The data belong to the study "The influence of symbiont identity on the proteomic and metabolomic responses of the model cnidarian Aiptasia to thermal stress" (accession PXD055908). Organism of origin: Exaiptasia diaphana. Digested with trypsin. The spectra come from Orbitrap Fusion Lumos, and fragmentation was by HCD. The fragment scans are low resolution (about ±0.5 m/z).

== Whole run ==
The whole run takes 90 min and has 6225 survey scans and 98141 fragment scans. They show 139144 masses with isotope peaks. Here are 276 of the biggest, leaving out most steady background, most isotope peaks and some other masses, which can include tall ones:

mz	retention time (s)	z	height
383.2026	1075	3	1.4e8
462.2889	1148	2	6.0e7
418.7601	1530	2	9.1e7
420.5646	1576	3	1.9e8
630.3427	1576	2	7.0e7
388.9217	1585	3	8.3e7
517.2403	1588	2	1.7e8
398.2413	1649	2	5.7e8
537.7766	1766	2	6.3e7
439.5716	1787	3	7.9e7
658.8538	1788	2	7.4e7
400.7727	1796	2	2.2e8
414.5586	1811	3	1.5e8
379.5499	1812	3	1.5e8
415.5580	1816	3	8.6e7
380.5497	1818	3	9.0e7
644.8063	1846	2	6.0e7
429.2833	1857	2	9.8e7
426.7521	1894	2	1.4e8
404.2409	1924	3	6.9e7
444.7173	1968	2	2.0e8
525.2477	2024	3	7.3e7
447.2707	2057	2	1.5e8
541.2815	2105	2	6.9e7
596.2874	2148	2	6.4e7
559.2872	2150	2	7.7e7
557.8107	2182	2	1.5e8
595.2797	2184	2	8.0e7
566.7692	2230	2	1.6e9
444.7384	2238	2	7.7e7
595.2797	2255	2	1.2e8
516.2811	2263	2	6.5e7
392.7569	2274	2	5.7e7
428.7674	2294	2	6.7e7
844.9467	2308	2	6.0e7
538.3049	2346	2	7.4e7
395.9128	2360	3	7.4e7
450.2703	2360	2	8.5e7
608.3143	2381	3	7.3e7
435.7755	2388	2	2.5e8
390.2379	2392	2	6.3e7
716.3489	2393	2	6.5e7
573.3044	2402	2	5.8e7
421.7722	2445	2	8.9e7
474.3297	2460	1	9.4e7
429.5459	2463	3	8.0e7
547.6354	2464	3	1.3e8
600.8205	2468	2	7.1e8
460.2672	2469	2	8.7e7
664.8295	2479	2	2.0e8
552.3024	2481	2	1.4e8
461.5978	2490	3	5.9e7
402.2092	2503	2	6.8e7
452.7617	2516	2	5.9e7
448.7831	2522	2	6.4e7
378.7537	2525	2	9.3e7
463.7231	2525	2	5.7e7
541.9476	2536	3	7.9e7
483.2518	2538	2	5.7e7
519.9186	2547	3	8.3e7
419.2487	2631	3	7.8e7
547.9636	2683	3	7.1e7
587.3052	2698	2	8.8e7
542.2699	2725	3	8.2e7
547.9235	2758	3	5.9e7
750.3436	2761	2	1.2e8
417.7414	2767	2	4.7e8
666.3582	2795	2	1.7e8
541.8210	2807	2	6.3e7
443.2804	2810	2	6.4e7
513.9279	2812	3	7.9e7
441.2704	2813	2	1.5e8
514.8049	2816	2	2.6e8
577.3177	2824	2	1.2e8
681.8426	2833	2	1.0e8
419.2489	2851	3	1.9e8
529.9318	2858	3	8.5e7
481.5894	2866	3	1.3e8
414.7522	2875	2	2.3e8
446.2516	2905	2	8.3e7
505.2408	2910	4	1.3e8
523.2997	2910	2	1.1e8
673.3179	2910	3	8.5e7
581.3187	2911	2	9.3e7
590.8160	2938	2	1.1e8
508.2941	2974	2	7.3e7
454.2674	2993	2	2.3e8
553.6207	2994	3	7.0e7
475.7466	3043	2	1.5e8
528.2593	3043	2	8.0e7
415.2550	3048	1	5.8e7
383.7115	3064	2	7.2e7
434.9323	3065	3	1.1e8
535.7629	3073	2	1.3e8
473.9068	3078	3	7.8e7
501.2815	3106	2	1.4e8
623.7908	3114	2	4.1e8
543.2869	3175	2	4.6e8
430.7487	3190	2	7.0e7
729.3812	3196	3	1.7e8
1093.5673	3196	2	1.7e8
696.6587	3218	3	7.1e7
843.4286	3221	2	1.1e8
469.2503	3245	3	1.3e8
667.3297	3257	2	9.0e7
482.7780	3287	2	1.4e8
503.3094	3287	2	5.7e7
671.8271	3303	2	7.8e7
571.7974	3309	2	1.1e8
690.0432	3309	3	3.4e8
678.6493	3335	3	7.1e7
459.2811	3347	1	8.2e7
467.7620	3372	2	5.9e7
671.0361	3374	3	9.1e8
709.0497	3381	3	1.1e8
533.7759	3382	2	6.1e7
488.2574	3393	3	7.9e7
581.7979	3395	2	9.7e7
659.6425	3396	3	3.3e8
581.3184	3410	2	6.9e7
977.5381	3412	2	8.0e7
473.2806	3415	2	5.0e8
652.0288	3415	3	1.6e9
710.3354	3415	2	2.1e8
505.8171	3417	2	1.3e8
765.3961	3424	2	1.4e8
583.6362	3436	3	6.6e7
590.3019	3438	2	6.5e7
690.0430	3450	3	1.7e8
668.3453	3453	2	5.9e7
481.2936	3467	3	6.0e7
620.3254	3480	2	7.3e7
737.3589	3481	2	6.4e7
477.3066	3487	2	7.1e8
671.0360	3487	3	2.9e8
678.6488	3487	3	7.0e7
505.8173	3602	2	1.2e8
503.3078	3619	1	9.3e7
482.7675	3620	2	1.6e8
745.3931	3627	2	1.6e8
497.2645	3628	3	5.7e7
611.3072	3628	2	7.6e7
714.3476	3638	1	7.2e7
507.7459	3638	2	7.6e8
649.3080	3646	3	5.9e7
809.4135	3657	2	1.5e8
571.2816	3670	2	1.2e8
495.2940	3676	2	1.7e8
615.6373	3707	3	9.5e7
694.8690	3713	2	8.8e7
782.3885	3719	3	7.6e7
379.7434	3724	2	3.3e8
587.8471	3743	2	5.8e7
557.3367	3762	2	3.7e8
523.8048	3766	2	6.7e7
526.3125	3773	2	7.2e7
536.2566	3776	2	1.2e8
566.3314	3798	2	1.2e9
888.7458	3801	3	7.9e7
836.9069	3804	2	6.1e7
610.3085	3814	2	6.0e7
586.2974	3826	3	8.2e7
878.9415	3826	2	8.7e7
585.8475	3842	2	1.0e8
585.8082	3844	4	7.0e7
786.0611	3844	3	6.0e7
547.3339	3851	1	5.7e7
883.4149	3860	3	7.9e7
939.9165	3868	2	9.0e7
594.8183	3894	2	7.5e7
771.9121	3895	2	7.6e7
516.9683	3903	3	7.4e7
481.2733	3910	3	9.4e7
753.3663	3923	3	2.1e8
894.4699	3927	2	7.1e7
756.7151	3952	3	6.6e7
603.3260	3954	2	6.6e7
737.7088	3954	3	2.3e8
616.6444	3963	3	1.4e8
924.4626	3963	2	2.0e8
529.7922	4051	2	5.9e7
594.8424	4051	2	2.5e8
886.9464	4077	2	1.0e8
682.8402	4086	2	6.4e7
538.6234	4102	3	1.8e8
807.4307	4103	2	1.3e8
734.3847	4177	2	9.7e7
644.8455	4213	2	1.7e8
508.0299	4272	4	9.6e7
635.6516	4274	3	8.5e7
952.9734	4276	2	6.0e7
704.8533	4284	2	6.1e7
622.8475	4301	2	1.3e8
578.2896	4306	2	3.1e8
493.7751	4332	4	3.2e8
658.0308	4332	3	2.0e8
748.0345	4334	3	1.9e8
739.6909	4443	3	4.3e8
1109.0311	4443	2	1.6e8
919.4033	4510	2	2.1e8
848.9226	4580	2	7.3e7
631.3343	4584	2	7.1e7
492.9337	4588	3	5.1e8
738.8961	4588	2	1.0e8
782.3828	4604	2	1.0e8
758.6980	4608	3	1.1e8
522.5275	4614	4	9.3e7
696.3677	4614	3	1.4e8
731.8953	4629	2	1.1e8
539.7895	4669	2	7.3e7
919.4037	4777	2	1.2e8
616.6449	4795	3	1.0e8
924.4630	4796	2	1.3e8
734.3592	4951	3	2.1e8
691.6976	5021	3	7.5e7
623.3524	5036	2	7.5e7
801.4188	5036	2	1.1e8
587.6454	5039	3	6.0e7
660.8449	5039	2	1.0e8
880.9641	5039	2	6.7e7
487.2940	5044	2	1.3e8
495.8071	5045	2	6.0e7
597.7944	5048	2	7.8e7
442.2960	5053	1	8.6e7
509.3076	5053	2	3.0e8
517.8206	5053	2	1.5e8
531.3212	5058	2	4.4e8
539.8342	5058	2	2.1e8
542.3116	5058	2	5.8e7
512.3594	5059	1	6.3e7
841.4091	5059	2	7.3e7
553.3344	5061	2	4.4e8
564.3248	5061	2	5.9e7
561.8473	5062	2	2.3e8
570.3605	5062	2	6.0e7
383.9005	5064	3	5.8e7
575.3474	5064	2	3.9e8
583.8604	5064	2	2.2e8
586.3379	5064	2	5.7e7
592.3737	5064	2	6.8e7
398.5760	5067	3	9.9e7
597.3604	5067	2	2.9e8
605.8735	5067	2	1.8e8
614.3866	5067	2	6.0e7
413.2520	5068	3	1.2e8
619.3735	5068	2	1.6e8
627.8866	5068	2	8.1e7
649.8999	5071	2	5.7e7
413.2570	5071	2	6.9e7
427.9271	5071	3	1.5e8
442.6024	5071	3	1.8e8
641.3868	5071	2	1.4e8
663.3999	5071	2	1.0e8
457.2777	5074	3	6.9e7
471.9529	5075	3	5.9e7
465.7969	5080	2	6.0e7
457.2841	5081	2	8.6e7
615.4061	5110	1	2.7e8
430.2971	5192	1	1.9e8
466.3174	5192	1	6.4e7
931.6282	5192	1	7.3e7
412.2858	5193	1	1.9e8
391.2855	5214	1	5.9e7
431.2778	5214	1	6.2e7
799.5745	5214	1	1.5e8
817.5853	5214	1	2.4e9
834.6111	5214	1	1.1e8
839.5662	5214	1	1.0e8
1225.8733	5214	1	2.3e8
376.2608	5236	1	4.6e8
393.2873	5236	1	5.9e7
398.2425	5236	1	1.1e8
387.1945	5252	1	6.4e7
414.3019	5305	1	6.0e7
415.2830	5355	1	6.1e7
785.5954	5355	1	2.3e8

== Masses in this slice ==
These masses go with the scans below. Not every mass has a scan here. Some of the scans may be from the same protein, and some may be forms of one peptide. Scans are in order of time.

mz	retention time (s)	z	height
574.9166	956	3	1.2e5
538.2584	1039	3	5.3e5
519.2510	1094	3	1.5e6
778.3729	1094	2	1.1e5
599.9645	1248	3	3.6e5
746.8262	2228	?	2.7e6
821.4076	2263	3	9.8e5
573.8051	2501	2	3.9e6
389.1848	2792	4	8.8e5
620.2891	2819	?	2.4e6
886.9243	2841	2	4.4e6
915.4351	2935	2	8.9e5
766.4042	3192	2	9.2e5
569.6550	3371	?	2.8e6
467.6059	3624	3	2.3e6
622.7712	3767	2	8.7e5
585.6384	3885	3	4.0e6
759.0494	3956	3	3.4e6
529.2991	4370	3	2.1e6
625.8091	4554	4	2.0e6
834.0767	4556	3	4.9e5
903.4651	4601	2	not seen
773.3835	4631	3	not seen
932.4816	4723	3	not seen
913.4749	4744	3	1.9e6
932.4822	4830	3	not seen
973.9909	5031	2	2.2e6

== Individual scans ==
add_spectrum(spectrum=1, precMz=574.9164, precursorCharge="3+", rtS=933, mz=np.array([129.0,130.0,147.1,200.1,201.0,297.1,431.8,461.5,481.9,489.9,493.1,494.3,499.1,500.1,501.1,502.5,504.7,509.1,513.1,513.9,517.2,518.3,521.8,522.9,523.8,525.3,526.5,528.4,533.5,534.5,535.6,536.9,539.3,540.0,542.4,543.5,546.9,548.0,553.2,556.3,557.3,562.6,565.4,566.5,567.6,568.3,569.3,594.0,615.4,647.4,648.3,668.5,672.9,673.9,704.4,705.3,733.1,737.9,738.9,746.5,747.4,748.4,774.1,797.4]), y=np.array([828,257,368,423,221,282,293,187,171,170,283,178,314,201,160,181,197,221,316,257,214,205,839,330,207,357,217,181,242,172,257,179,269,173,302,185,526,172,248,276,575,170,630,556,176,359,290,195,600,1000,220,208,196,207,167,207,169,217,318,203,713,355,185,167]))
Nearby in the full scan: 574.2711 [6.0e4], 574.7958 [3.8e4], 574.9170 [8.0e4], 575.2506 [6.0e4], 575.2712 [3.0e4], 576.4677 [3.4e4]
Top candidate: EGQDPM[Oxidation]AGM[Oxidation]KGPDETK (very strong)
Source protein: RRM domain-containing protein (A0A913Y457)
Labelled peaks: 147.1 -> y1+; 461.5 -> y8++; 489.9 -> y9++; 525.3 -> y10++; 647.4 -> y12++; 513.1 -> y14+++; 797.4 -> y15++; 539.3 -> b10++; 673.9 -> b13++; 129.0 -> y1-H2O+; 297.1 -> b3-H2O+

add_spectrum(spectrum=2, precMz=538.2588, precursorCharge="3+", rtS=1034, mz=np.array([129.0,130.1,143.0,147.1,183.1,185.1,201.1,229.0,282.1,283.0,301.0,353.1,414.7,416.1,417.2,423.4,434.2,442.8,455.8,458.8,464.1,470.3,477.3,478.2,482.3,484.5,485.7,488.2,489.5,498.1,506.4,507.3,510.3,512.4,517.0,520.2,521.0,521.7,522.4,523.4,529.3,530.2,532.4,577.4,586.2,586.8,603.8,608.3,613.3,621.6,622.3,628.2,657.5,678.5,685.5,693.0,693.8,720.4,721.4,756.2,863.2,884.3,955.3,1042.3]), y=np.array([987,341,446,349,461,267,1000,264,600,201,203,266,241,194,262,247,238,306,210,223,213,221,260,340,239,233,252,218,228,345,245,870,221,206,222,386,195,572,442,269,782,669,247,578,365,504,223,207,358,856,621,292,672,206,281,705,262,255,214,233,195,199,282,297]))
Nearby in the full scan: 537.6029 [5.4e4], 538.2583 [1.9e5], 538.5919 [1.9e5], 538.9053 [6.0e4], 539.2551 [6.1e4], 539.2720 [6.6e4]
Top candidate: EVAAAESAQQH[Carbamidomethyl]ASEK (moderate)
Source protein: Sorting nexin (A0A913WNZ4), if the peptide is right
Labelled peaks: 147.1 -> y1+; 434.2 -> y4+; 628.2 -> y5+; 756.2 -> y6+; 884.3 -> y7+; 442.8 -> y7++; 955.3 -> y8+; 478.2 -> y8++; 1042.3 -> y9+; 521.7 -> y9++; 586.2 -> y10++; 621.6 -> y11++; 657.5 -> y12++; 693.0 -> y13++; 229.0 -> b2+; 129.0 -> y1-H2O+; 417.2 -> y4-NH3+; 282.1 -> b3-H2O+; 353.1 -> b4-H2O+; 484.5 -> b10-H2O++; 201.1 -> a2+; 532.4 -> parent-H2O+++

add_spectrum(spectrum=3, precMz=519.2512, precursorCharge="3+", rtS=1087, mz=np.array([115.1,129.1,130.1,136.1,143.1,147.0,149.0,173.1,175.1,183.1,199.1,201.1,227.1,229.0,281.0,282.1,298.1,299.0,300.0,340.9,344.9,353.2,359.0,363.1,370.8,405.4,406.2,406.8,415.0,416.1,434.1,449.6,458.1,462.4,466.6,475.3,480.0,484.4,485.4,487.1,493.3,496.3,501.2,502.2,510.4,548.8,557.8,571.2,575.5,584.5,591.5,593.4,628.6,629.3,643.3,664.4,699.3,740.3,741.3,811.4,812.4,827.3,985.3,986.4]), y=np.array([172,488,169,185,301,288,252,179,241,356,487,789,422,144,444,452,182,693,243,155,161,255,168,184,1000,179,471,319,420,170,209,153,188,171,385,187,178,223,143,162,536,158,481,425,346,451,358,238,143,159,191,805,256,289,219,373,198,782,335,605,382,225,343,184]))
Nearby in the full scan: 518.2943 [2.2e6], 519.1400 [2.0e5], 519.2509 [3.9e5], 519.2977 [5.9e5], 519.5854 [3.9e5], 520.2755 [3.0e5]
Top candidate: EVAAAESAQQHASEK (very strong)
Source protein: Sorting nexin (A0A913WNZ4)
Labelled peaks: 147.0 -> y1+; 363.1 -> y3+; 434.1 -> y4+; 699.3 -> y6+; 827.3 -> y7+; 449.6 -> y8++; 557.8 -> y10++; 593.4 -> y11++; 629.3 -> y12++; 664.4 -> y13++; 229.0 -> b2+; 282.1 -> b3-H2O+; 353.2 -> b4-H2O+; 201.1 -> a2+; 493.3 -> y9++ or b10++; 571.2 -> y5+ or b6+; 985.3 -> y9+ or b10+

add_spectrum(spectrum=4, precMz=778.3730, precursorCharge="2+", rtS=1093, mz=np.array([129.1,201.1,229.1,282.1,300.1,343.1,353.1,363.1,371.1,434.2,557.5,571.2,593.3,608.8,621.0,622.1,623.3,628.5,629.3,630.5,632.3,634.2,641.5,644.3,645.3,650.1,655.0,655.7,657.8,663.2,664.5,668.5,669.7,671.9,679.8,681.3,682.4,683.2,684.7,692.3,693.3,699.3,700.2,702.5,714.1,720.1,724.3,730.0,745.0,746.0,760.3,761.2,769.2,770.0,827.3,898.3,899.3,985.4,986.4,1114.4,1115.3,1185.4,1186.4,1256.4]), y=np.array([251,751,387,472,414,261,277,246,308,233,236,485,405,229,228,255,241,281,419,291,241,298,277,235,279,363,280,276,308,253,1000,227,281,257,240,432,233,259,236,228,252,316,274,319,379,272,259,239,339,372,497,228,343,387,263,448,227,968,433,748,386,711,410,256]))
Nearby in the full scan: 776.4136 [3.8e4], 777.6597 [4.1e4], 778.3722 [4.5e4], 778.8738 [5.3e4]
Same neutral mass as scan 3, in a different charge state and at about the same time. Recurring here: that scan's b2+, y3+, y4+, y6+, y7+, y11++, y12++ and y13++.
Top candidate: EVAAAESAQQHASEK (very strong)
Source protein: Sorting nexin (A0A913WNZ4)
Labelled peaks: 363.1 -> y3+; 434.2 -> y4+; 699.3 -> y6+; 827.3 -> y7+; 898.3 -> y8+; 985.4 -> y9+; 1114.4 -> y10+; 1185.4 -> y11+; 593.3 -> y11++; 1256.4 -> y12+; 629.3 -> y12++; 664.5 -> y13++; 714.1 -> y14++; 229.1 -> b2+; 300.1 -> b3+; 371.1 -> b4+; 129.1 -> y1-H2O+; 282.1 -> b3-H2O+; 353.1 -> b4-H2O+; 201.1 -> a2+; 343.1 -> a4+; 571.2 -> y5+ or b6+; 769.2 -> parent-H2O++; 899.3 -> y8+ 13C; 986.4 -> y9+ 13C; 1115.3 -> y10+ 13C; 1186.4 -> y11+ 13C

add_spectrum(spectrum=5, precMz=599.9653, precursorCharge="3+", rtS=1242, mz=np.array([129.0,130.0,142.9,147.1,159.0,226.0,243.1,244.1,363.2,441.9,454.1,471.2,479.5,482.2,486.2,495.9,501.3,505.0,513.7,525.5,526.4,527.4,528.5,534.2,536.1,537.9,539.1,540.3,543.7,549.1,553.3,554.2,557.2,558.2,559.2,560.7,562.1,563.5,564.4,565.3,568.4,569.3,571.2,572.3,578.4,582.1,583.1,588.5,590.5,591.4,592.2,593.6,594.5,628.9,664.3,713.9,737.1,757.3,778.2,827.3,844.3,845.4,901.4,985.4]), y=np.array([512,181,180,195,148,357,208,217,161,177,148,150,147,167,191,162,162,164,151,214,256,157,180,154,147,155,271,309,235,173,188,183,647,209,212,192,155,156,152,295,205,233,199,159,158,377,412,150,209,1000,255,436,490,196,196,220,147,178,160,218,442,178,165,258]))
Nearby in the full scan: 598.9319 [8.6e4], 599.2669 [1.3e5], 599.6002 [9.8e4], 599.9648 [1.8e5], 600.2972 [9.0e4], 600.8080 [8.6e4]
Relative to scan 3, this peptide measures about 242.14 Da heavier. Recurring here: that scan's y1+, y3+, y7+, y11++, y12++ and y13++. Moved by the same mass: scan 3's b2+ to 471.2 (b4+ here).
Top candidate: NKEVAAAESAQQHASEK (very strong)
Source protein: Sorting nexin (A0A913WNZ4)
Labelled peaks: 147.1 -> y1+; 363.2 -> y3+; 571.2 -> y5+; 827.3 -> y7+; 985.4 -> y9+; 593.6 -> y11++; 628.9 -> y12++; 664.3 -> y13++; 713.9 -> y14++; 778.2 -> y15++; 562.1 -> y16+++; 243.1 -> b2+; 471.2 -> b4+; 486.2 -> b10++; 129.0 -> y1-H2O+; 226.0 -> b2-NH3+; 454.1 -> b4-NH3+

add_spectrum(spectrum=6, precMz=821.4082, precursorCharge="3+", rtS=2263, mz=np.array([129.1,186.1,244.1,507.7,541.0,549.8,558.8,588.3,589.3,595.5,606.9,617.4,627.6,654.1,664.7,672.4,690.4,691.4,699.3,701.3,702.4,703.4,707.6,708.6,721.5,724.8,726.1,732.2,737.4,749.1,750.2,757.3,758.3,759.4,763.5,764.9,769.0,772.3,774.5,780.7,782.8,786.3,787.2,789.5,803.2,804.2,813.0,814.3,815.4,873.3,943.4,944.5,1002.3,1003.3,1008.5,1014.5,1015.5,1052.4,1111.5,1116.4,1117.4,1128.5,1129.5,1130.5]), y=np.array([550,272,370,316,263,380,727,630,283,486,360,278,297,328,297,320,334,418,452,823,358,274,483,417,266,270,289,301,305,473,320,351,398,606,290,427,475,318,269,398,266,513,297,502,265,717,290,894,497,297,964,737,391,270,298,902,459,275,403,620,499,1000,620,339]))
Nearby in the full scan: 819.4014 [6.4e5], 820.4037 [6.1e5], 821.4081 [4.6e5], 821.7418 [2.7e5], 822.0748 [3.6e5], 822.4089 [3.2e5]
Top candidate: RSLSLDSQGTEPEPEEGRVMSR at M+2 (weak)
Source protein: SCP domain-containing protein (A0A913XJ03), if the peptide is right
Labelled peaks: 1052.4 -> y19++; 769.0 -> y21+++; 244.1 -> b2+; 672.4 -> b6+; 588.3 -> b11++; 701.3 -> b13++; 814.3 -> b15++; 627.6 -> b12-H2O++; 129.1 -> a1+; 759.4 -> b7+ or y13++

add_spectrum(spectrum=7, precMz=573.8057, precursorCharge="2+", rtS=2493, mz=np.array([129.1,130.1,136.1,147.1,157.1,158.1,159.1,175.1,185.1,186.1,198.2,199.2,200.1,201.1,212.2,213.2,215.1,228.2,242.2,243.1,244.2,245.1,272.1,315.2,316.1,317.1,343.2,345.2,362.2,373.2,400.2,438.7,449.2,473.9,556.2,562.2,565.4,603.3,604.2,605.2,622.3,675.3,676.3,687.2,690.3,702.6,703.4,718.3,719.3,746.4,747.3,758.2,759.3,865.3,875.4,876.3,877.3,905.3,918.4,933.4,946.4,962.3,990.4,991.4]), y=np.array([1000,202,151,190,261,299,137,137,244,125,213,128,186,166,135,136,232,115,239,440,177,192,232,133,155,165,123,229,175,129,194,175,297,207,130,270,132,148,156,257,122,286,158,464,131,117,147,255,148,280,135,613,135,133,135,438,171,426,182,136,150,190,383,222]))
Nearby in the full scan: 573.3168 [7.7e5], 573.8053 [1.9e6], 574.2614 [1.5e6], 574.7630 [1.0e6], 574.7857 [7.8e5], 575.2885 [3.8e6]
Top candidate: GVDEALLSSQK (very strong)
Source protein: Sorting nexin (A0A913WNZ4)
Labelled peaks: 147.1 -> y1+; 362.2 -> y3+; 449.2 -> y4+; 562.2 -> y5+; 675.3 -> y6+; 746.4 -> y7+; 875.4 -> y8+; 990.4 -> y9+; 157.1 -> b2+; 272.1 -> b3+; 345.2 -> y3-NH3+; 373.2 -> a4+; 129.1 -> a2+ or y1-H2O+; 676.3 -> y6+ 13C; 747.3 -> y7+ 13C; 991.4 -> y9+ 13C

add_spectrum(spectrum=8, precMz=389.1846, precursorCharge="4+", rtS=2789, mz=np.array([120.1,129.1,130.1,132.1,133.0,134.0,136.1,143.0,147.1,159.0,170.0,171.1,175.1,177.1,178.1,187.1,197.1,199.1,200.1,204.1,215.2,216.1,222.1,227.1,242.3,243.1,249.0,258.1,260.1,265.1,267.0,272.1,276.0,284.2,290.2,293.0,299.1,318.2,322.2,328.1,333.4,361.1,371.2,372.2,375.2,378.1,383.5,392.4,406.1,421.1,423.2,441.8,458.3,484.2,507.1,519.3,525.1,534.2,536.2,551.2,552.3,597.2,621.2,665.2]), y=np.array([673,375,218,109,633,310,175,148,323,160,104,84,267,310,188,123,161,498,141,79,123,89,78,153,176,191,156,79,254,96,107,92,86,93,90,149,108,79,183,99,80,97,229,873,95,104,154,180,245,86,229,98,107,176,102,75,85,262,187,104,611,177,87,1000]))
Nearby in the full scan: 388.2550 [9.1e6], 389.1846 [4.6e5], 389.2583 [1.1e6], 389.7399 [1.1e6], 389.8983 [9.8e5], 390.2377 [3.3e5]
Top candidate: EHEEFVWLH[Carbamidomethyl]DR (moderate)
Source protein: Sorting nexin (A0A913WNZ4), if the peptide is right
Labelled peaks: 175.1 -> y1+; 290.2 -> y2+; 484.2 -> y3+; 597.2 -> y4+; 392.4 -> y5++; 441.8 -> y6++; 267.0 -> b2+; 525.1 -> b4+; 272.1 -> y2-H2O+; 249.0 -> b2-H2O+; 120.1 -> Imm-F; 159.0 -> Imm-W

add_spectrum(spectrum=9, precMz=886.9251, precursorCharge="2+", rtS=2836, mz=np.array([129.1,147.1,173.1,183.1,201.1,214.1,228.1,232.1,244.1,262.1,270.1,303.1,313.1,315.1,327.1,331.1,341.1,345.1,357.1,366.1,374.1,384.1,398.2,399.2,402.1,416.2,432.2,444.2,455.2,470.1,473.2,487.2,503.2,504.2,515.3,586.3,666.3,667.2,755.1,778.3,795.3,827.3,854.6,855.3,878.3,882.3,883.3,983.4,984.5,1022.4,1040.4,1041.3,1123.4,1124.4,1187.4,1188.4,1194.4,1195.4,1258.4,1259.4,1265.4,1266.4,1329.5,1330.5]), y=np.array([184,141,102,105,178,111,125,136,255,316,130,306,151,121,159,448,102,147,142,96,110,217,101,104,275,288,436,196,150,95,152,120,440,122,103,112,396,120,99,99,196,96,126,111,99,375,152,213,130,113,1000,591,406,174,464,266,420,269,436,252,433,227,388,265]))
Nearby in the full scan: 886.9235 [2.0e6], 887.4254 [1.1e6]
Top candidate: ISSGVAAM[Oxidation]GTSEYAGLDK (very strong)
Source protein: Sorting nexin (A0A913WNZ4)
Labelled peaks: 147.1 -> y1+; 262.1 -> y2+; 432.2 -> y4+; 503.2 -> y5+; 666.3 -> y6+; 795.3 -> y7+; 882.3 -> y8+; 983.4 -> y9+; 1040.4 -> y10+; 1187.4 -> y11+; 1258.4 -> y12+; 1329.5 -> y13+; 201.1 -> b2+; 345.1 -> b4+; 444.2 -> b5+; 515.3 -> b6+; 586.3 -> b7+; 129.1 -> y1-H2O+; 357.1 -> y3-H2O+; 778.3 -> y7-NH3+; 1022.4 -> y10-H2O+; 183.1 -> b2-H2O+; 270.1 -> b3-H2O+; 327.1 -> b4-H2O+; 173.1 -> a2+; 416.2 -> a5+; 487.2 -> a6+; 504.2 -> y5+ 13C; 667.2 -> y6+ 13C; 883.3 -> y8+ 13C; 984.5 -> y9+ 13C; 1041.3 -> y10+ 13C; 1188.4 -> y11+ 13C; 1259.4 -> y12+ 13C; 1330.5 -> y13+ 13C

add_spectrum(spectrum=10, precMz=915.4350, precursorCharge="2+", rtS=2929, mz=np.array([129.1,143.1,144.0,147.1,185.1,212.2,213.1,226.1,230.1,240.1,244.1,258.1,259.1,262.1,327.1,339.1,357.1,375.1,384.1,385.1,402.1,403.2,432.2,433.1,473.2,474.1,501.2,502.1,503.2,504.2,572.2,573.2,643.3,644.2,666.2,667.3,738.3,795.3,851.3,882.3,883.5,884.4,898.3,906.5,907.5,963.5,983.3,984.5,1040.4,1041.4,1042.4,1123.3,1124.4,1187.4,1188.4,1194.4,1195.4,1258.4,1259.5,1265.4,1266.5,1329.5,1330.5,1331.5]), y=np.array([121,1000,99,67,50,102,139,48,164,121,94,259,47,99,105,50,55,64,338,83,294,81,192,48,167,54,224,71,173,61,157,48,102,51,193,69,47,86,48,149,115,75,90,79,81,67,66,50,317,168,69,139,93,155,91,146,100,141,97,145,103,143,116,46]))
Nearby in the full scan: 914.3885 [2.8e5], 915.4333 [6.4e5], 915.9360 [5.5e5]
Against scan 9, the neutral mass is about 57.02 Da heavier. Recurring here: scan 9's y6+, y7+, y8+, y9+, y10+, y11+, y12+ and y13+. Shifted by that mass: that scan's b2+ to 258.1, b4+ to 402.1, b5+ to 501.2, b6+ to 572.2, b7+ to 643.3.
Top candidate: [Carbamidomethyl]-ISSGVAAM[Oxidation]GTSEYAGLDK (moderate)
Source protein: Sorting nexin (A0A913WNZ4), if the peptide is right
Labelled peaks: 147.1 -> y1+; 262.1 -> y2+; 375.1 -> y3+; 432.2 -> y4+; 503.2 -> y5+; 666.2 -> y6+; 795.3 -> y7+; 882.3 -> y8+; 983.3 -> y9+; 1040.4 -> y10+; 1187.4 -> y11+; 1258.4 -> y12+; 1329.5 -> y13+; 258.1 -> b2+; 402.1 -> b4+; 501.2 -> b5+; 572.2 -> b6+; 643.3 -> b7+; 129.1 -> y1-H2O+; 244.1 -> y2-H2O+; 357.1 -> y3-H2O+; 240.1 -> b2-H2O+; 327.1 -> b3-H2O+; 384.1 -> b4-H2O+; 143.1 -> a1+; 230.1 -> a2+; 473.2 -> a5+; 906.5 -> parent-H2O++; 385.1 -> b4-H2O+ 13C; 403.2 -> b4+ 13C; 433.1 -> y4+ 13C; 502.1 -> b5+ 13C; 504.2 -> y5+ 13C; 573.2 -> b6+ 13C; 644.2 -> b7+ 13C; 667.3 -> y6+ 13C; 984.5 -> y9+ 13C; 1041.4 -> y10+ 13C; 1188.4 -> y11+ 13C; 1259.5 -> y12+ 13C; 1330.5 -> y13+ 13C

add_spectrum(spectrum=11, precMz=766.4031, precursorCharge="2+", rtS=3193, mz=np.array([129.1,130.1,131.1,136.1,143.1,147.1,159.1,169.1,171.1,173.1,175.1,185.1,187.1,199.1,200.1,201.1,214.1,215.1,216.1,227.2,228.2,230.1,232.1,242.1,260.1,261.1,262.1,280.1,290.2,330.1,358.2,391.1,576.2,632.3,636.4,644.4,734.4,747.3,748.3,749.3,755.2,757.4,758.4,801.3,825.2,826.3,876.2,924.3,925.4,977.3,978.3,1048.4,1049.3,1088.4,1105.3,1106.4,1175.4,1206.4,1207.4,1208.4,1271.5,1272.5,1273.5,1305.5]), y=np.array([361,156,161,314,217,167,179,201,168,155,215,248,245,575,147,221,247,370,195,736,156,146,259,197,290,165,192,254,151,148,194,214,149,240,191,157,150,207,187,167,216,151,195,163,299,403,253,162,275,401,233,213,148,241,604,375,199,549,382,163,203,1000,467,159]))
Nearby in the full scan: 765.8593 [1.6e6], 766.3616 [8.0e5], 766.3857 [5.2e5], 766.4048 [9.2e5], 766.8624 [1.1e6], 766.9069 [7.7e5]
Top candidate: LLVTGATEDLQESR (very strong)
Source protein: SCP domain-containing protein (A0A913XJ03)
Labelled peaks: 175.1 -> y1+; 262.1 -> y2+; 391.1 -> y3+; 632.3 -> y5+; 747.3 -> y6+; 876.2 -> y7+; 977.3 -> y8+; 1048.4 -> y9+; 1105.3 -> y10+; 1206.4 -> y11+; 1305.5 -> y12+; 227.2 -> b2+; 1088.4 -> y10-NH3+; 199.1 -> a2+; 757.4 -> parent-H2O++; 978.3 -> y8+ 13C; 1049.3 -> y9+ 13C; 1106.4 -> y10+ 13C; 1207.4 -> y11+ 13C

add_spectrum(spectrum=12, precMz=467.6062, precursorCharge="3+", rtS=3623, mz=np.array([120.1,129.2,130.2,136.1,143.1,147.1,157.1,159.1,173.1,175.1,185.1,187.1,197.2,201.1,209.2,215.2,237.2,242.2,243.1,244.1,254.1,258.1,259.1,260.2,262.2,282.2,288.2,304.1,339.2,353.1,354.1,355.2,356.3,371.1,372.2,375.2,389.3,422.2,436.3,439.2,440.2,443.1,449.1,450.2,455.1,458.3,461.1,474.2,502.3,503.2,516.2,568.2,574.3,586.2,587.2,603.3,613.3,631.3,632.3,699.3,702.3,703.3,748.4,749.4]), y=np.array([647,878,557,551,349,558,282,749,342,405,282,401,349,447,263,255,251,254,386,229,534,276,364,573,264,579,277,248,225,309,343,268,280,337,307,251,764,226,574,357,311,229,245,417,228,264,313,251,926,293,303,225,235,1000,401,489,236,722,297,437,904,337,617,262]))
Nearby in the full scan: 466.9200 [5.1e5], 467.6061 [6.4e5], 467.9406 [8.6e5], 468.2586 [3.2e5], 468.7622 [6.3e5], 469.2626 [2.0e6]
Top candidate: KNLTELAELELK (very strong)
Source protein: Sorting nexin (A0A913WNZ4)
Labelled peaks: 147.1 -> y1+; 260.2 -> y2+; 389.3 -> y3+; 502.3 -> y4+; 631.3 -> y5+; 702.3 -> y6+; 243.1 -> b2+; 356.3 -> b3+; 586.2 -> b5+; 699.3 -> b6+; 450.2 -> b8++; 242.2 -> y2-H2O+; 613.3 -> y5-H2O+; 339.2 -> b3-NH3+; 568.2 -> b5-H2O+; 503.2 -> y4+ 13C; 587.2 -> b5+ 13C; 632.3 -> y5+ 13C; 703.3 -> y6+ 13C

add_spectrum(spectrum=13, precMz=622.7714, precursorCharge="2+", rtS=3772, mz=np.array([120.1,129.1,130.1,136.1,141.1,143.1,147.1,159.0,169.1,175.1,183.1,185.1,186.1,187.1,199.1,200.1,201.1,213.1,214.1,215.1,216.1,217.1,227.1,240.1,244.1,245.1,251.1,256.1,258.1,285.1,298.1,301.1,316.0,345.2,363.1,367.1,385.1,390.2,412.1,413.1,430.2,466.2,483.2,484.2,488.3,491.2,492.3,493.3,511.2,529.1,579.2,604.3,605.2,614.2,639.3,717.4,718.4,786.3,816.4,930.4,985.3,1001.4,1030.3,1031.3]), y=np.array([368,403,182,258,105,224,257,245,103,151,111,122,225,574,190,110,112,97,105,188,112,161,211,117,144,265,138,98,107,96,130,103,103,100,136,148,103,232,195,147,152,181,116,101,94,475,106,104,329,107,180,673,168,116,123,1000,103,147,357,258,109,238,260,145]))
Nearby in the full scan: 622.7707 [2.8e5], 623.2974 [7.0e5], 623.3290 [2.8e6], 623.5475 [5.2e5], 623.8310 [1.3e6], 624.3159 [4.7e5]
Top candidate: DVDEFFESEK (strong)
Source protein: Sorting nexin (A0A913WNZ4)
Labelled peaks: 147.1 -> y1+; 363.1 -> y3+; 639.3 -> y5+; 786.3 -> y6+; 1030.3 -> y8+; 215.1 -> b2+; 129.1 -> y1-H2O+; 258.1 -> y2-H2O+; 345.2 -> y3-H2O+; 187.1 -> a2+; 120.1 -> Imm-F; 1031.3 -> y8+ 13C

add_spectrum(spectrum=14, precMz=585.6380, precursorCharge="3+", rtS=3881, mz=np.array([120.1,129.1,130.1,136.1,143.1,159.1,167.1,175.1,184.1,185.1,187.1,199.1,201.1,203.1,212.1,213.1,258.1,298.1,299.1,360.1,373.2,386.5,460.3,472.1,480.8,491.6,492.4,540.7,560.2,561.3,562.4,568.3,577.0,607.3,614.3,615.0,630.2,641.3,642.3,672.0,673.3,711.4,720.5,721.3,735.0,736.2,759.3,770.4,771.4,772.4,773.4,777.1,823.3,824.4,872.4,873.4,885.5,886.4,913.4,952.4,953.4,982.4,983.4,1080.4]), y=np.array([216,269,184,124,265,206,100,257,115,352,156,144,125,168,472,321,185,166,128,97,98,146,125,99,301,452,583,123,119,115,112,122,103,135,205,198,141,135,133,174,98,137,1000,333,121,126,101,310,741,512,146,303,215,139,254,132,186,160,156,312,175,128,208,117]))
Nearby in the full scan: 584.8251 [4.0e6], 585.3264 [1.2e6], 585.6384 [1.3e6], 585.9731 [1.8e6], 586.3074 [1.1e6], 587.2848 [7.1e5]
Top candidate: TTLPDFKESEFSVVR (very strong)
Source protein: Sorting nexin (A0A913WNZ4)
Labelled peaks: 175.1 -> y1+; 373.2 -> y3+; 187.1 -> y3++; 460.3 -> y4+; 607.3 -> y5+; 736.2 -> y6+; 823.3 -> y7+; 952.4 -> y8+; 1080.4 -> y9+; 540.7 -> y9++; 614.3 -> y10++; 672.0 -> y11++; 720.5 -> y12++; 480.8 -> y12+++; 777.1 -> y13++; 203.1 -> b2+; 185.1 -> b2-H2O+; 298.1 -> b3-H2O+; 120.1 -> Imm-F; 824.4 -> y7+ 13C; 953.4 -> y8+ 13C

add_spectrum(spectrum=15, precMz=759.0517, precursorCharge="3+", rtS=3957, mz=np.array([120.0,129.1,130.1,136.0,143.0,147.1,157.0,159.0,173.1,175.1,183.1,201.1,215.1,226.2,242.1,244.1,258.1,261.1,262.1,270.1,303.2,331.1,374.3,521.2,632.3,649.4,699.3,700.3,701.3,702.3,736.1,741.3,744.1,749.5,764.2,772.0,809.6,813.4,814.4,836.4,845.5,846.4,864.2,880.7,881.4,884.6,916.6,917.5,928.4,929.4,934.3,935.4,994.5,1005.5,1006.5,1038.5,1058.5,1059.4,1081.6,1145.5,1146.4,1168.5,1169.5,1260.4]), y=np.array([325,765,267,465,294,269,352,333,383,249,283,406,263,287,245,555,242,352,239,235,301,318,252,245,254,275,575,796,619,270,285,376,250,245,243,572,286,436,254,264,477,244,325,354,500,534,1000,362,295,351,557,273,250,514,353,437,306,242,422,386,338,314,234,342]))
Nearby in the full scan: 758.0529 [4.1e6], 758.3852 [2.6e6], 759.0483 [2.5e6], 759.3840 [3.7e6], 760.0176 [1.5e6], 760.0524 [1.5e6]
Compared with scan 9, the neutral mass is about 502.30 Da heavier. Recurring here: that scan's b2+ and y1+. Moved by the same mass: scan 9's y2+ to 764.2 (y6+ here), y4+ to 934.3 (y8+ here), y5+ to 1005.5 (y9+ here), y6+ to 1168.5 (y10+ here).
Top candidate: ISSGVAAM[Oxidation]GTSEYAGLDKFLNK (very strong)
Source protein: Sorting nexin (A0A913WNZ4)
Labelled peaks: 147.1 -> y1+; 261.1 -> y2+; 374.3 -> y3+; 521.2 -> y4+; 649.4 -> y5+; 764.2 -> y6+; 934.3 -> y8+; 1005.5 -> y9+; 1168.5 -> y10+; 772.0 -> y14++; 845.5 -> y15++; 881.4 -> y16++; 916.6 -> y17++; 994.5 -> y19++; 1081.6 -> y21++; 201.1 -> b2+; 258.1 -> b6++; 700.3 -> b15++; 632.3 -> y5-NH3+; 836.4 -> y15-H2O++; 183.1 -> b2-H2O+; 270.1 -> b3-H2O+; 173.1 -> a2+; 120.0 -> Imm-F; 136.0 -> Imm-Y; 935.4 -> y8+ 13C; 1006.5 -> y9+ 13C; 1169.5 -> y10+ 13C

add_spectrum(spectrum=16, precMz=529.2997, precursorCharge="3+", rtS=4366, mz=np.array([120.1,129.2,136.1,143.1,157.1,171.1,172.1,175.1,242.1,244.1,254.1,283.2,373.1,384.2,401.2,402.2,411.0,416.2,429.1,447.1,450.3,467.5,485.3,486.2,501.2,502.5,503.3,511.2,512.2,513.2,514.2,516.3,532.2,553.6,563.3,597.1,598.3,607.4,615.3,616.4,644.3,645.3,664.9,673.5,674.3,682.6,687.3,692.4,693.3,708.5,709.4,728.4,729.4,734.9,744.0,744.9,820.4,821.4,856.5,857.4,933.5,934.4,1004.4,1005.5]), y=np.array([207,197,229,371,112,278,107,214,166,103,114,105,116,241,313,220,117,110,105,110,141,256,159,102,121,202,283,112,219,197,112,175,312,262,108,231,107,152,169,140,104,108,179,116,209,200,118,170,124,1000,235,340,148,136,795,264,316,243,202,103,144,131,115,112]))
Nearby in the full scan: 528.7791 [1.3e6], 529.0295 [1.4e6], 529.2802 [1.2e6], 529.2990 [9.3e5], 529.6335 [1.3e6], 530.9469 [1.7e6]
Top candidate: VASDEDLKLVDLLR (very strong)
Source protein: Sorting nexin (A0A913WNZ4)
Labelled peaks: 175.1 -> y1+; 401.2 -> y3+; 516.3 -> y4+; 615.3 -> y5+; 728.4 -> y6+; 856.5 -> y7+; 429.1 -> y7++; 485.3 -> y8++; 607.4 -> y10++; 664.9 -> y11++; 708.5 -> y12++; 744.0 -> y13++; 171.1 -> b2+; 373.1 -> b4+; 157.1 -> y1-H2O+; 143.1 -> a2+; 729.4 -> y6+ 13C; 857.4 -> y7+ 13C

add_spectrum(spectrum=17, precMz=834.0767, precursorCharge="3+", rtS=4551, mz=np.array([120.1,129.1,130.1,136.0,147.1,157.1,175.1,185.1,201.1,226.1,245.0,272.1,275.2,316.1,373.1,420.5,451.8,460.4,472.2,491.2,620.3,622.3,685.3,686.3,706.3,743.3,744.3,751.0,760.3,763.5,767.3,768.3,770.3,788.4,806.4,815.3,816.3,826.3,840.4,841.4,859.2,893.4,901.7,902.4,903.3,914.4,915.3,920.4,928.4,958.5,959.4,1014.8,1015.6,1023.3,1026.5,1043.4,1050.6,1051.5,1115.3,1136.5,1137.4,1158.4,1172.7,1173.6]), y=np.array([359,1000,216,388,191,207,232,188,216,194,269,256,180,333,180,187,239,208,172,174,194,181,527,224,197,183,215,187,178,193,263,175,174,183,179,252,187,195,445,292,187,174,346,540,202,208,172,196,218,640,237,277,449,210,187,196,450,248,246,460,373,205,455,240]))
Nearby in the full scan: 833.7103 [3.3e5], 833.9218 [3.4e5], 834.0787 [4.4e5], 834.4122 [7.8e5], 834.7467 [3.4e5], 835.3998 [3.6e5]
Compared with scan 7, the neutral mass is about 1353.61 Da heavier. Recurring here: that scan's b2+, b3+ and y1+.
Top candidate: GVDEALLSSQKDVDEFFESEKK (very strong)
Source protein: Sorting nexin (A0A913WNZ4)
Labelled peaks: 147.1 -> y1+; 275.2 -> y2+; 491.2 -> y4+; 620.3 -> y5+; 767.3 -> y6+; 914.4 -> y7+; 1043.4 -> y8+; 1158.4 -> y9+; 751.0 -> y12++; 901.7 -> y15++; 958.5 -> y16++; 1050.6 -> y18++; 1115.3 -> y19++; 1172.7 -> y20++; 157.1 -> b2+; 272.1 -> b3+; 472.2 -> b5+; 622.3 -> b12++; 1026.5 -> y8-NH3+; 129.1 -> a2+ or y1-H2O+; 815.3 -> y13++ or y21+++; 120.1 -> Imm-F

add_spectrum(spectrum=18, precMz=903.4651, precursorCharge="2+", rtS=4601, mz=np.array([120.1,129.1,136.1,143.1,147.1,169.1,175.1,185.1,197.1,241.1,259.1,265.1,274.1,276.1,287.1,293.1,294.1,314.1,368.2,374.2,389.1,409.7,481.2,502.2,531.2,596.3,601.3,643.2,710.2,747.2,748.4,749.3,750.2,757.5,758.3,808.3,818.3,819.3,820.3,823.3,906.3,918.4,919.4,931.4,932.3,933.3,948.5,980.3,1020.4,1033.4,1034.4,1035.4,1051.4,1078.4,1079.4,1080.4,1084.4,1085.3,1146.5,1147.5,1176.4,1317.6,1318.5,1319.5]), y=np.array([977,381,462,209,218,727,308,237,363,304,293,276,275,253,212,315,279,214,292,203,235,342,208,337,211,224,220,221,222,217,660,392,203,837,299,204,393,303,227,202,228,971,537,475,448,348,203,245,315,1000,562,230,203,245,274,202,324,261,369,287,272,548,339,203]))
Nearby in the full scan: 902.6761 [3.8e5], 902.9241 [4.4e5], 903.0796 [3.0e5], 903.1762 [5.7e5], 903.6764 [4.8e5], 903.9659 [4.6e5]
Top candidate: YEPVGNIDGLFVNNVR (very strong)
Source protein: SCP domain-containing protein (A0A913XJ03)
Labelled peaks: 175.1 -> y1+; 274.1 -> y2+; 502.2 -> y4+; 601.3 -> y5+; 748.4 -> y6+; 918.4 -> y8+; 1033.4 -> y9+; 1146.5 -> y10+; 1317.6 -> y12+; 757.5 -> y14++; 293.1 -> b2+; 643.2 -> b6-NH3+; 265.1 -> a2+; 120.1 -> Imm-F; 749.3 -> y6+ 13C; 919.4 -> y8+ 13C; 1034.4 -> y9+ 13C; 1147.5 -> y10+ 13C; 1318.5 -> y12+ 13C

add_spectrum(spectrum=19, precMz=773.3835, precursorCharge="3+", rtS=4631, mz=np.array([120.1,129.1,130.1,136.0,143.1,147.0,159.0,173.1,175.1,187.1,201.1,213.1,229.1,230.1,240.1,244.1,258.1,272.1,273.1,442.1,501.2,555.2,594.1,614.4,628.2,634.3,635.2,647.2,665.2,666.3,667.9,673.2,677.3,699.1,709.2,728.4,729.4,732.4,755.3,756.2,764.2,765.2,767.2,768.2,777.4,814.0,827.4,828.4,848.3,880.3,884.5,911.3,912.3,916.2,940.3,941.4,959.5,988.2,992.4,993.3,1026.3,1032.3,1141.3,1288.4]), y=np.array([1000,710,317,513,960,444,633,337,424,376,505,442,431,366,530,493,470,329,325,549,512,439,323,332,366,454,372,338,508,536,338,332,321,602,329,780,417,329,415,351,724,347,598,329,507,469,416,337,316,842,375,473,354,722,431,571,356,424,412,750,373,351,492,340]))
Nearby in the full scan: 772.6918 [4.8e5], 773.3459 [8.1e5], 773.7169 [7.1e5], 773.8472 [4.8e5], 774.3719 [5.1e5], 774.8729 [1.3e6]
Top candidate: [Acetyl]-ADDGSGM[Oxidation]TEEAQKLVNIGVGLR (very strong)
Source protein: RRM domain-containing protein (A0A913Y457)
Labelled peaks: 175.1 -> y1+; 501.2 -> y5+; 614.4 -> y6+; 728.4 -> y7+; 827.4 -> y8+; 634.3 -> y12++; 699.1 -> y13++; 814.0 -> y15++; 916.2 -> y17++; 959.5 -> y18++; 988.2 -> y19++; 229.1 -> b2+; 201.1 -> a2+; 729.4 -> y7+ 13C

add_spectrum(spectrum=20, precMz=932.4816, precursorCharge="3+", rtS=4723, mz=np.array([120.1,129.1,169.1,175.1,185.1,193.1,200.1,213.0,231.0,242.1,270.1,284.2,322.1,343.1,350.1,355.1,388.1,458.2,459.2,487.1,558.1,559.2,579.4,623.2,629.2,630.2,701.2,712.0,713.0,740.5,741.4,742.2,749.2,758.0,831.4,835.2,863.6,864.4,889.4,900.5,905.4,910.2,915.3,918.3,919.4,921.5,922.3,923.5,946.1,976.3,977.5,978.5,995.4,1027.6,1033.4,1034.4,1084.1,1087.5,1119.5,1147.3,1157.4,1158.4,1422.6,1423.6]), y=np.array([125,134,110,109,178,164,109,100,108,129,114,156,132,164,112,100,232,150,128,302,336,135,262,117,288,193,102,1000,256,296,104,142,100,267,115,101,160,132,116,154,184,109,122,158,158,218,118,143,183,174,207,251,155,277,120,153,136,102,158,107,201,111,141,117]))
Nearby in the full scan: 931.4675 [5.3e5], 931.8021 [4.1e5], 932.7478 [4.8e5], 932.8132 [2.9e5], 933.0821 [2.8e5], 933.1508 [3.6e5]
Top candidate: [Carbamidomethyl]-LVDNDEYAGIIIPPAPPKPDFDVSR (very weak); else LVDNDE[Carbamidomethyl]YAGIIIPPAPPKPDFDVSR (very weak); else LVD[Carbamidomethyl]NDEYAGIIIPPAPPKPDFDVSR (very weak); else LVDND[Carbamidomethyl]EYAGIIIPPAPPKPDFDVSR (very weak)
Source protein: Sorting nexin (A0A913WNZ4), if the peptide is right
Labelled peaks (best match): 175.1 -> y1+; 623.2 -> y5+; 835.2 -> y7+; 1157.4 -> y10+; 579.4 -> y10++; 1422.6 -> y13+; 712.0 -> y13++; 910.2 -> y17++; 270.1 -> b2+; 977.5 -> b8+; 1034.4 -> b9+; 1147.3 -> b10+; 1087.5 -> b20++; 343.1 -> y3-H2O+; 458.2 -> y4-H2O+; 889.4 -> b7-NH3+; 242.1 -> a2+; 1119.5 -> a10+; 120.1 -> Imm-F; 1158.4 -> y10+ 13C; 1423.6 -> y13+ 13C

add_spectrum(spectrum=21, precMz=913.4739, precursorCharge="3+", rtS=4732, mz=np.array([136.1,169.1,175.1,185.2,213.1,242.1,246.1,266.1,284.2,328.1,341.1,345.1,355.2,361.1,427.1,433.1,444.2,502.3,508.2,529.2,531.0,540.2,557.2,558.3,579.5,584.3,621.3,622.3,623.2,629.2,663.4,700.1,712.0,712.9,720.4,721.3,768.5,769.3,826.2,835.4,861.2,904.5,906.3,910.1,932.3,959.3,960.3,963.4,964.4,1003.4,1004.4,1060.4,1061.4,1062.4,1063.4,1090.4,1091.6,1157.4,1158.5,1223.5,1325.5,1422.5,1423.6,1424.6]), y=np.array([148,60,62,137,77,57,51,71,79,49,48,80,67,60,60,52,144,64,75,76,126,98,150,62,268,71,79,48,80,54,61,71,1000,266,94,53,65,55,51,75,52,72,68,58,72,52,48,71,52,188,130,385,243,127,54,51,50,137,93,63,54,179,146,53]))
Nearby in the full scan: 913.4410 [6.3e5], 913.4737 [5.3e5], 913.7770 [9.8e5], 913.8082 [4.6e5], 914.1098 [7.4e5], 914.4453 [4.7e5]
Top candidate: LVDNDEYAGIIIPPAPPKPDFDVSR (very strong)
Source protein: Sorting nexin (A0A913WNZ4)
Labelled peaks: 175.1 -> y1+; 361.1 -> y3+; 623.2 -> y5+; 835.4 -> y7+; 963.4 -> y8+; 1060.4 -> y9+; 531.0 -> y9++; 1157.4 -> y10+; 579.5 -> y10++; 1325.5 -> y12+; 663.4 -> y12++; 1422.5 -> y13+; 712.0 -> y13++; 768.5 -> y14++; 910.1 -> y17++; 213.1 -> b2+; 328.1 -> b3+; 557.2 -> b5+; 1090.4 -> b10+; 540.2 -> b5-NH3+; 959.3 -> b9-H2O+; 185.2 -> a2+; 529.2 -> a5+; 136.1 -> Imm-Y; 558.3 -> b5+ 13C; 964.4 -> y8+ 13C; 1061.4 -> y9+ 13C; 1158.5 -> y10+ 13C; 1423.6 -> y13+ 13C

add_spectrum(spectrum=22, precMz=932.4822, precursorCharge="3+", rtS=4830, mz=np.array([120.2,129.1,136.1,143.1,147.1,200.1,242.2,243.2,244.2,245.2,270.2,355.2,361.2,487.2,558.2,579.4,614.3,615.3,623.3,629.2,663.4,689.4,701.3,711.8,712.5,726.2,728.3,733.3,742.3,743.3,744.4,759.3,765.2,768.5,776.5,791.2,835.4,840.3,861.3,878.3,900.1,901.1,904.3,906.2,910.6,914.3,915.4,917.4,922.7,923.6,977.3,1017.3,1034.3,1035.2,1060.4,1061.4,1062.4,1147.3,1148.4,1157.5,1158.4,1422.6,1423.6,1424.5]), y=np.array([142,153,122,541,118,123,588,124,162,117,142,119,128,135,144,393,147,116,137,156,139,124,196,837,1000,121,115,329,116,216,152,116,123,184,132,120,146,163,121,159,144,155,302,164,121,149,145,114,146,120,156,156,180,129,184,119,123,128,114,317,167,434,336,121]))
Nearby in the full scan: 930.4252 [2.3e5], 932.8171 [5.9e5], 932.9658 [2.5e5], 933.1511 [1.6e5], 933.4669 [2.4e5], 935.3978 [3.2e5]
Compared with scan 21, the neutral mass is about 57.02 Da heavier. The peaks in common include that scan's y7+, y9+, y10+, y10++, y12++, y13+, y13++ and y14++. Shifted by that mass: that scan's b2+ to 270.2, b5+ to 614.3, b10+ to 1147.3.
Top candidate: [Carbamidomethyl]-LVDNDEYAGIIIPPAPPKPDFDVSR (moderate)
Source protein: Sorting nexin (A0A913WNZ4), if the peptide is right
Labelled peaks: 361.2 -> y3+; 623.3 -> y5+; 835.4 -> y7+; 1060.4 -> y9+; 1157.5 -> y10+; 579.4 -> y10++; 663.4 -> y12++; 1422.6 -> y13+; 711.8 -> y13++; 768.5 -> y14++; 270.2 -> b2+; 614.3 -> b5+; 743.3 -> b6+; 906.2 -> b7+; 977.3 -> b8+; 1034.3 -> b9+; 1147.3 -> b10+; 917.4 -> b17++; 759.3 -> y14-H2O++; 901.1 -> y17-H2O++; 726.2 -> b6-NH3+; 1017.3 -> b9-NH3+; 143.1 -> a1+; 242.2 -> a2+; 878.3 -> a7+; 136.1 -> Imm-Y; 1035.2 -> b9+ 13C; 1061.4 -> y9+ 13C; 1148.4 -> b10+ 13C; 1158.4 -> y10+ 13C; 1423.6 -> y13+ 13C

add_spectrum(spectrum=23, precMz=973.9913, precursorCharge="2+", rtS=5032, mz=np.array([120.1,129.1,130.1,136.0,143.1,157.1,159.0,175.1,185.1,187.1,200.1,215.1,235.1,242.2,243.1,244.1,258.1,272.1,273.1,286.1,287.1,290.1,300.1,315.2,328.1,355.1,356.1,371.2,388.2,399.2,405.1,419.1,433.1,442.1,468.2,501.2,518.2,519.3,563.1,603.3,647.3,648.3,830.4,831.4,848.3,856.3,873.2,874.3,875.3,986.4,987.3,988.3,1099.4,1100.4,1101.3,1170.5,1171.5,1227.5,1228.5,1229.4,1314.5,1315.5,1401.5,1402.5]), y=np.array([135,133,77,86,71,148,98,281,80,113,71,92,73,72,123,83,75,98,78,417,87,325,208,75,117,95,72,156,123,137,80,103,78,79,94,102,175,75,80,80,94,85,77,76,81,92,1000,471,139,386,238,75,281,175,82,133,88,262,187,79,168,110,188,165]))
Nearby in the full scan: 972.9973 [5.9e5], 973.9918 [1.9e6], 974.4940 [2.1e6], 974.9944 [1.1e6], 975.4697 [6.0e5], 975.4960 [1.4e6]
Top candidate: VGEIFSSGALLPEELDDR (very strong)
Source protein: RRM domain-containing protein (A0A913Y457)
Labelled peaks: 175.1 -> y1+; 290.1 -> y2+; 405.1 -> y3+; 518.2 -> y4+; 647.3 -> y5+; 873.2 -> y7+; 986.4 -> y8+; 1099.4 -> y9+; 1170.5 -> y10+; 1227.5 -> y11+; 1314.5 -> y12+; 1401.5 -> y13+; 157.1 -> b2+; 286.1 -> b3+; 399.2 -> b4+; 848.3 -> b9+; 272.1 -> y2-H2O+; 501.2 -> y4-NH3+; 856.3 -> y7-NH3+; 830.4 -> b9-H2O+; 129.1 -> a2+; 258.1 -> a3+; 371.2 -> a4+; 120.1 -> Imm-F; 519.3 -> y4+ 13C; 874.3 -> y7+ 13C; 987.3 -> y8+ 13C; 1100.4 -> y9+ 13C; 1228.5 -> y11+ 13C; 1315.5 -> y12+ 13C; 1402.5 -> y13+ 13C

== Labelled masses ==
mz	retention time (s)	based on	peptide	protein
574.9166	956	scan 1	EGQDPM[Oxidation]AGM[Oxidation]KGPDETK	RRM domain-containing protein (A0A913Y457)
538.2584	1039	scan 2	EVAAAESAQQH[Carbamidomethyl]ASEK (uncertain)	Sorting nexin (A0A913WNZ4), if the peptide is right
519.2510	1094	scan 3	EVAAAESAQQHASEK	Sorting nexin (A0A913WNZ4)
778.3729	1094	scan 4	EVAAAESAQQHASEK	Sorting nexin (A0A913WNZ4)
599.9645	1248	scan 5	NKEVAAAESAQQHASEK	Sorting nexin (A0A913WNZ4)
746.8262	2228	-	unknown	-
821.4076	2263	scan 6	RSLSLDSQGTEPEPEEGRVMSR at M+2 (uncertain)	SCP domain-containing protein (A0A913XJ03), if the peptide is right
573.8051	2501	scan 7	GVDEALLSSQK	Sorting nexin (A0A913WNZ4)
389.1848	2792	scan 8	EHEEFVWLH[Carbamidomethyl]DR (uncertain)	Sorting nexin (A0A913WNZ4), if the peptide is right
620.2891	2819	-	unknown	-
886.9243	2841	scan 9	ISSGVAAM[Oxidation]GTSEYAGLDK	Sorting nexin (A0A913WNZ4)
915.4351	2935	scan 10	[Carbamidomethyl]-ISSGVAAM[Oxidation]GTSEYAGLDK (uncertain)	Sorting nexin (A0A913WNZ4), if the peptide is right
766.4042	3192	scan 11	LLVTGATEDLQESR	SCP domain-containing protein (A0A913XJ03)
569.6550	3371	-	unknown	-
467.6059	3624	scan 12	KNLTELAELELK	Sorting nexin (A0A913WNZ4)
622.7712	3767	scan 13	DVDEFFESEK	Sorting nexin (A0A913WNZ4)
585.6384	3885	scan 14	TTLPDFKESEFSVVR	Sorting nexin (A0A913WNZ4)
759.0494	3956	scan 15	ISSGVAAM[Oxidation]GTSEYAGLDKFLNK	Sorting nexin (A0A913WNZ4)
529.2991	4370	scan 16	VASDEDLKLVDLLR	Sorting nexin (A0A913WNZ4)
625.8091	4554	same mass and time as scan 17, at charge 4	GVDEALLSSQKDVDEFFESEKK	Sorting nexin (A0A913WNZ4)
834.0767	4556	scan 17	GVDEALLSSQKDVDEFFESEKK	Sorting nexin (A0A913WNZ4)
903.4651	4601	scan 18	YEPVGNIDGLFVNNVR	SCP domain-containing protein (A0A913XJ03)
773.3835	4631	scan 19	[Acetyl]-ADDGSGM[Oxidation]TEEAQKLVNIGVGLR	RRM domain-containing protein (A0A913Y457)
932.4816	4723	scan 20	[Carbamidomethyl]-LVDNDEYAGIIIPPAPPKPDFDVSR (only a guess)	Sorting nexin (A0A913WNZ4), if the peptide is right
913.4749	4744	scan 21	LVDNDEYAGIIIPPAPPKPDFDVSR	Sorting nexin (A0A913WNZ4)
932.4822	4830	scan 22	[Carbamidomethyl]-LVDNDEYAGIIIPPAPPKPDFDVSR (uncertain)	Sorting nexin (A0A913WNZ4), if the peptide is right
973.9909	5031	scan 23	VGEIFSSGALLPEELDDR	RRM domain-containing protein (A0A913Y457)

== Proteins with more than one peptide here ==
- Scans 1, 19 and 23: 3 peptides of RRM domain-containing protein (A0A913Y457). These scans cover residues 2-23, 28-45 and 96-111 of its 634 residues.
- Scans 3, 4, 5, 7, 9, 12, 13, 14, 15, 16, 17 and 21: 11 peptides of Sorting nexin (A0A913WNZ4). These scans cover residues 51-65, 77-101, 191-212, 245-266, 281-294, 331-347 and 372-383 of its 402 residues. Scans 2, 8, 10, 20 and 22 may belong here too.
- Scans 11 and 18: 2 peptides of SCP domain-containing protein (A0A913XJ03). These scans cover residues 369-382 and 454-469 of its 3694 residues. Scan 6 may belong here too.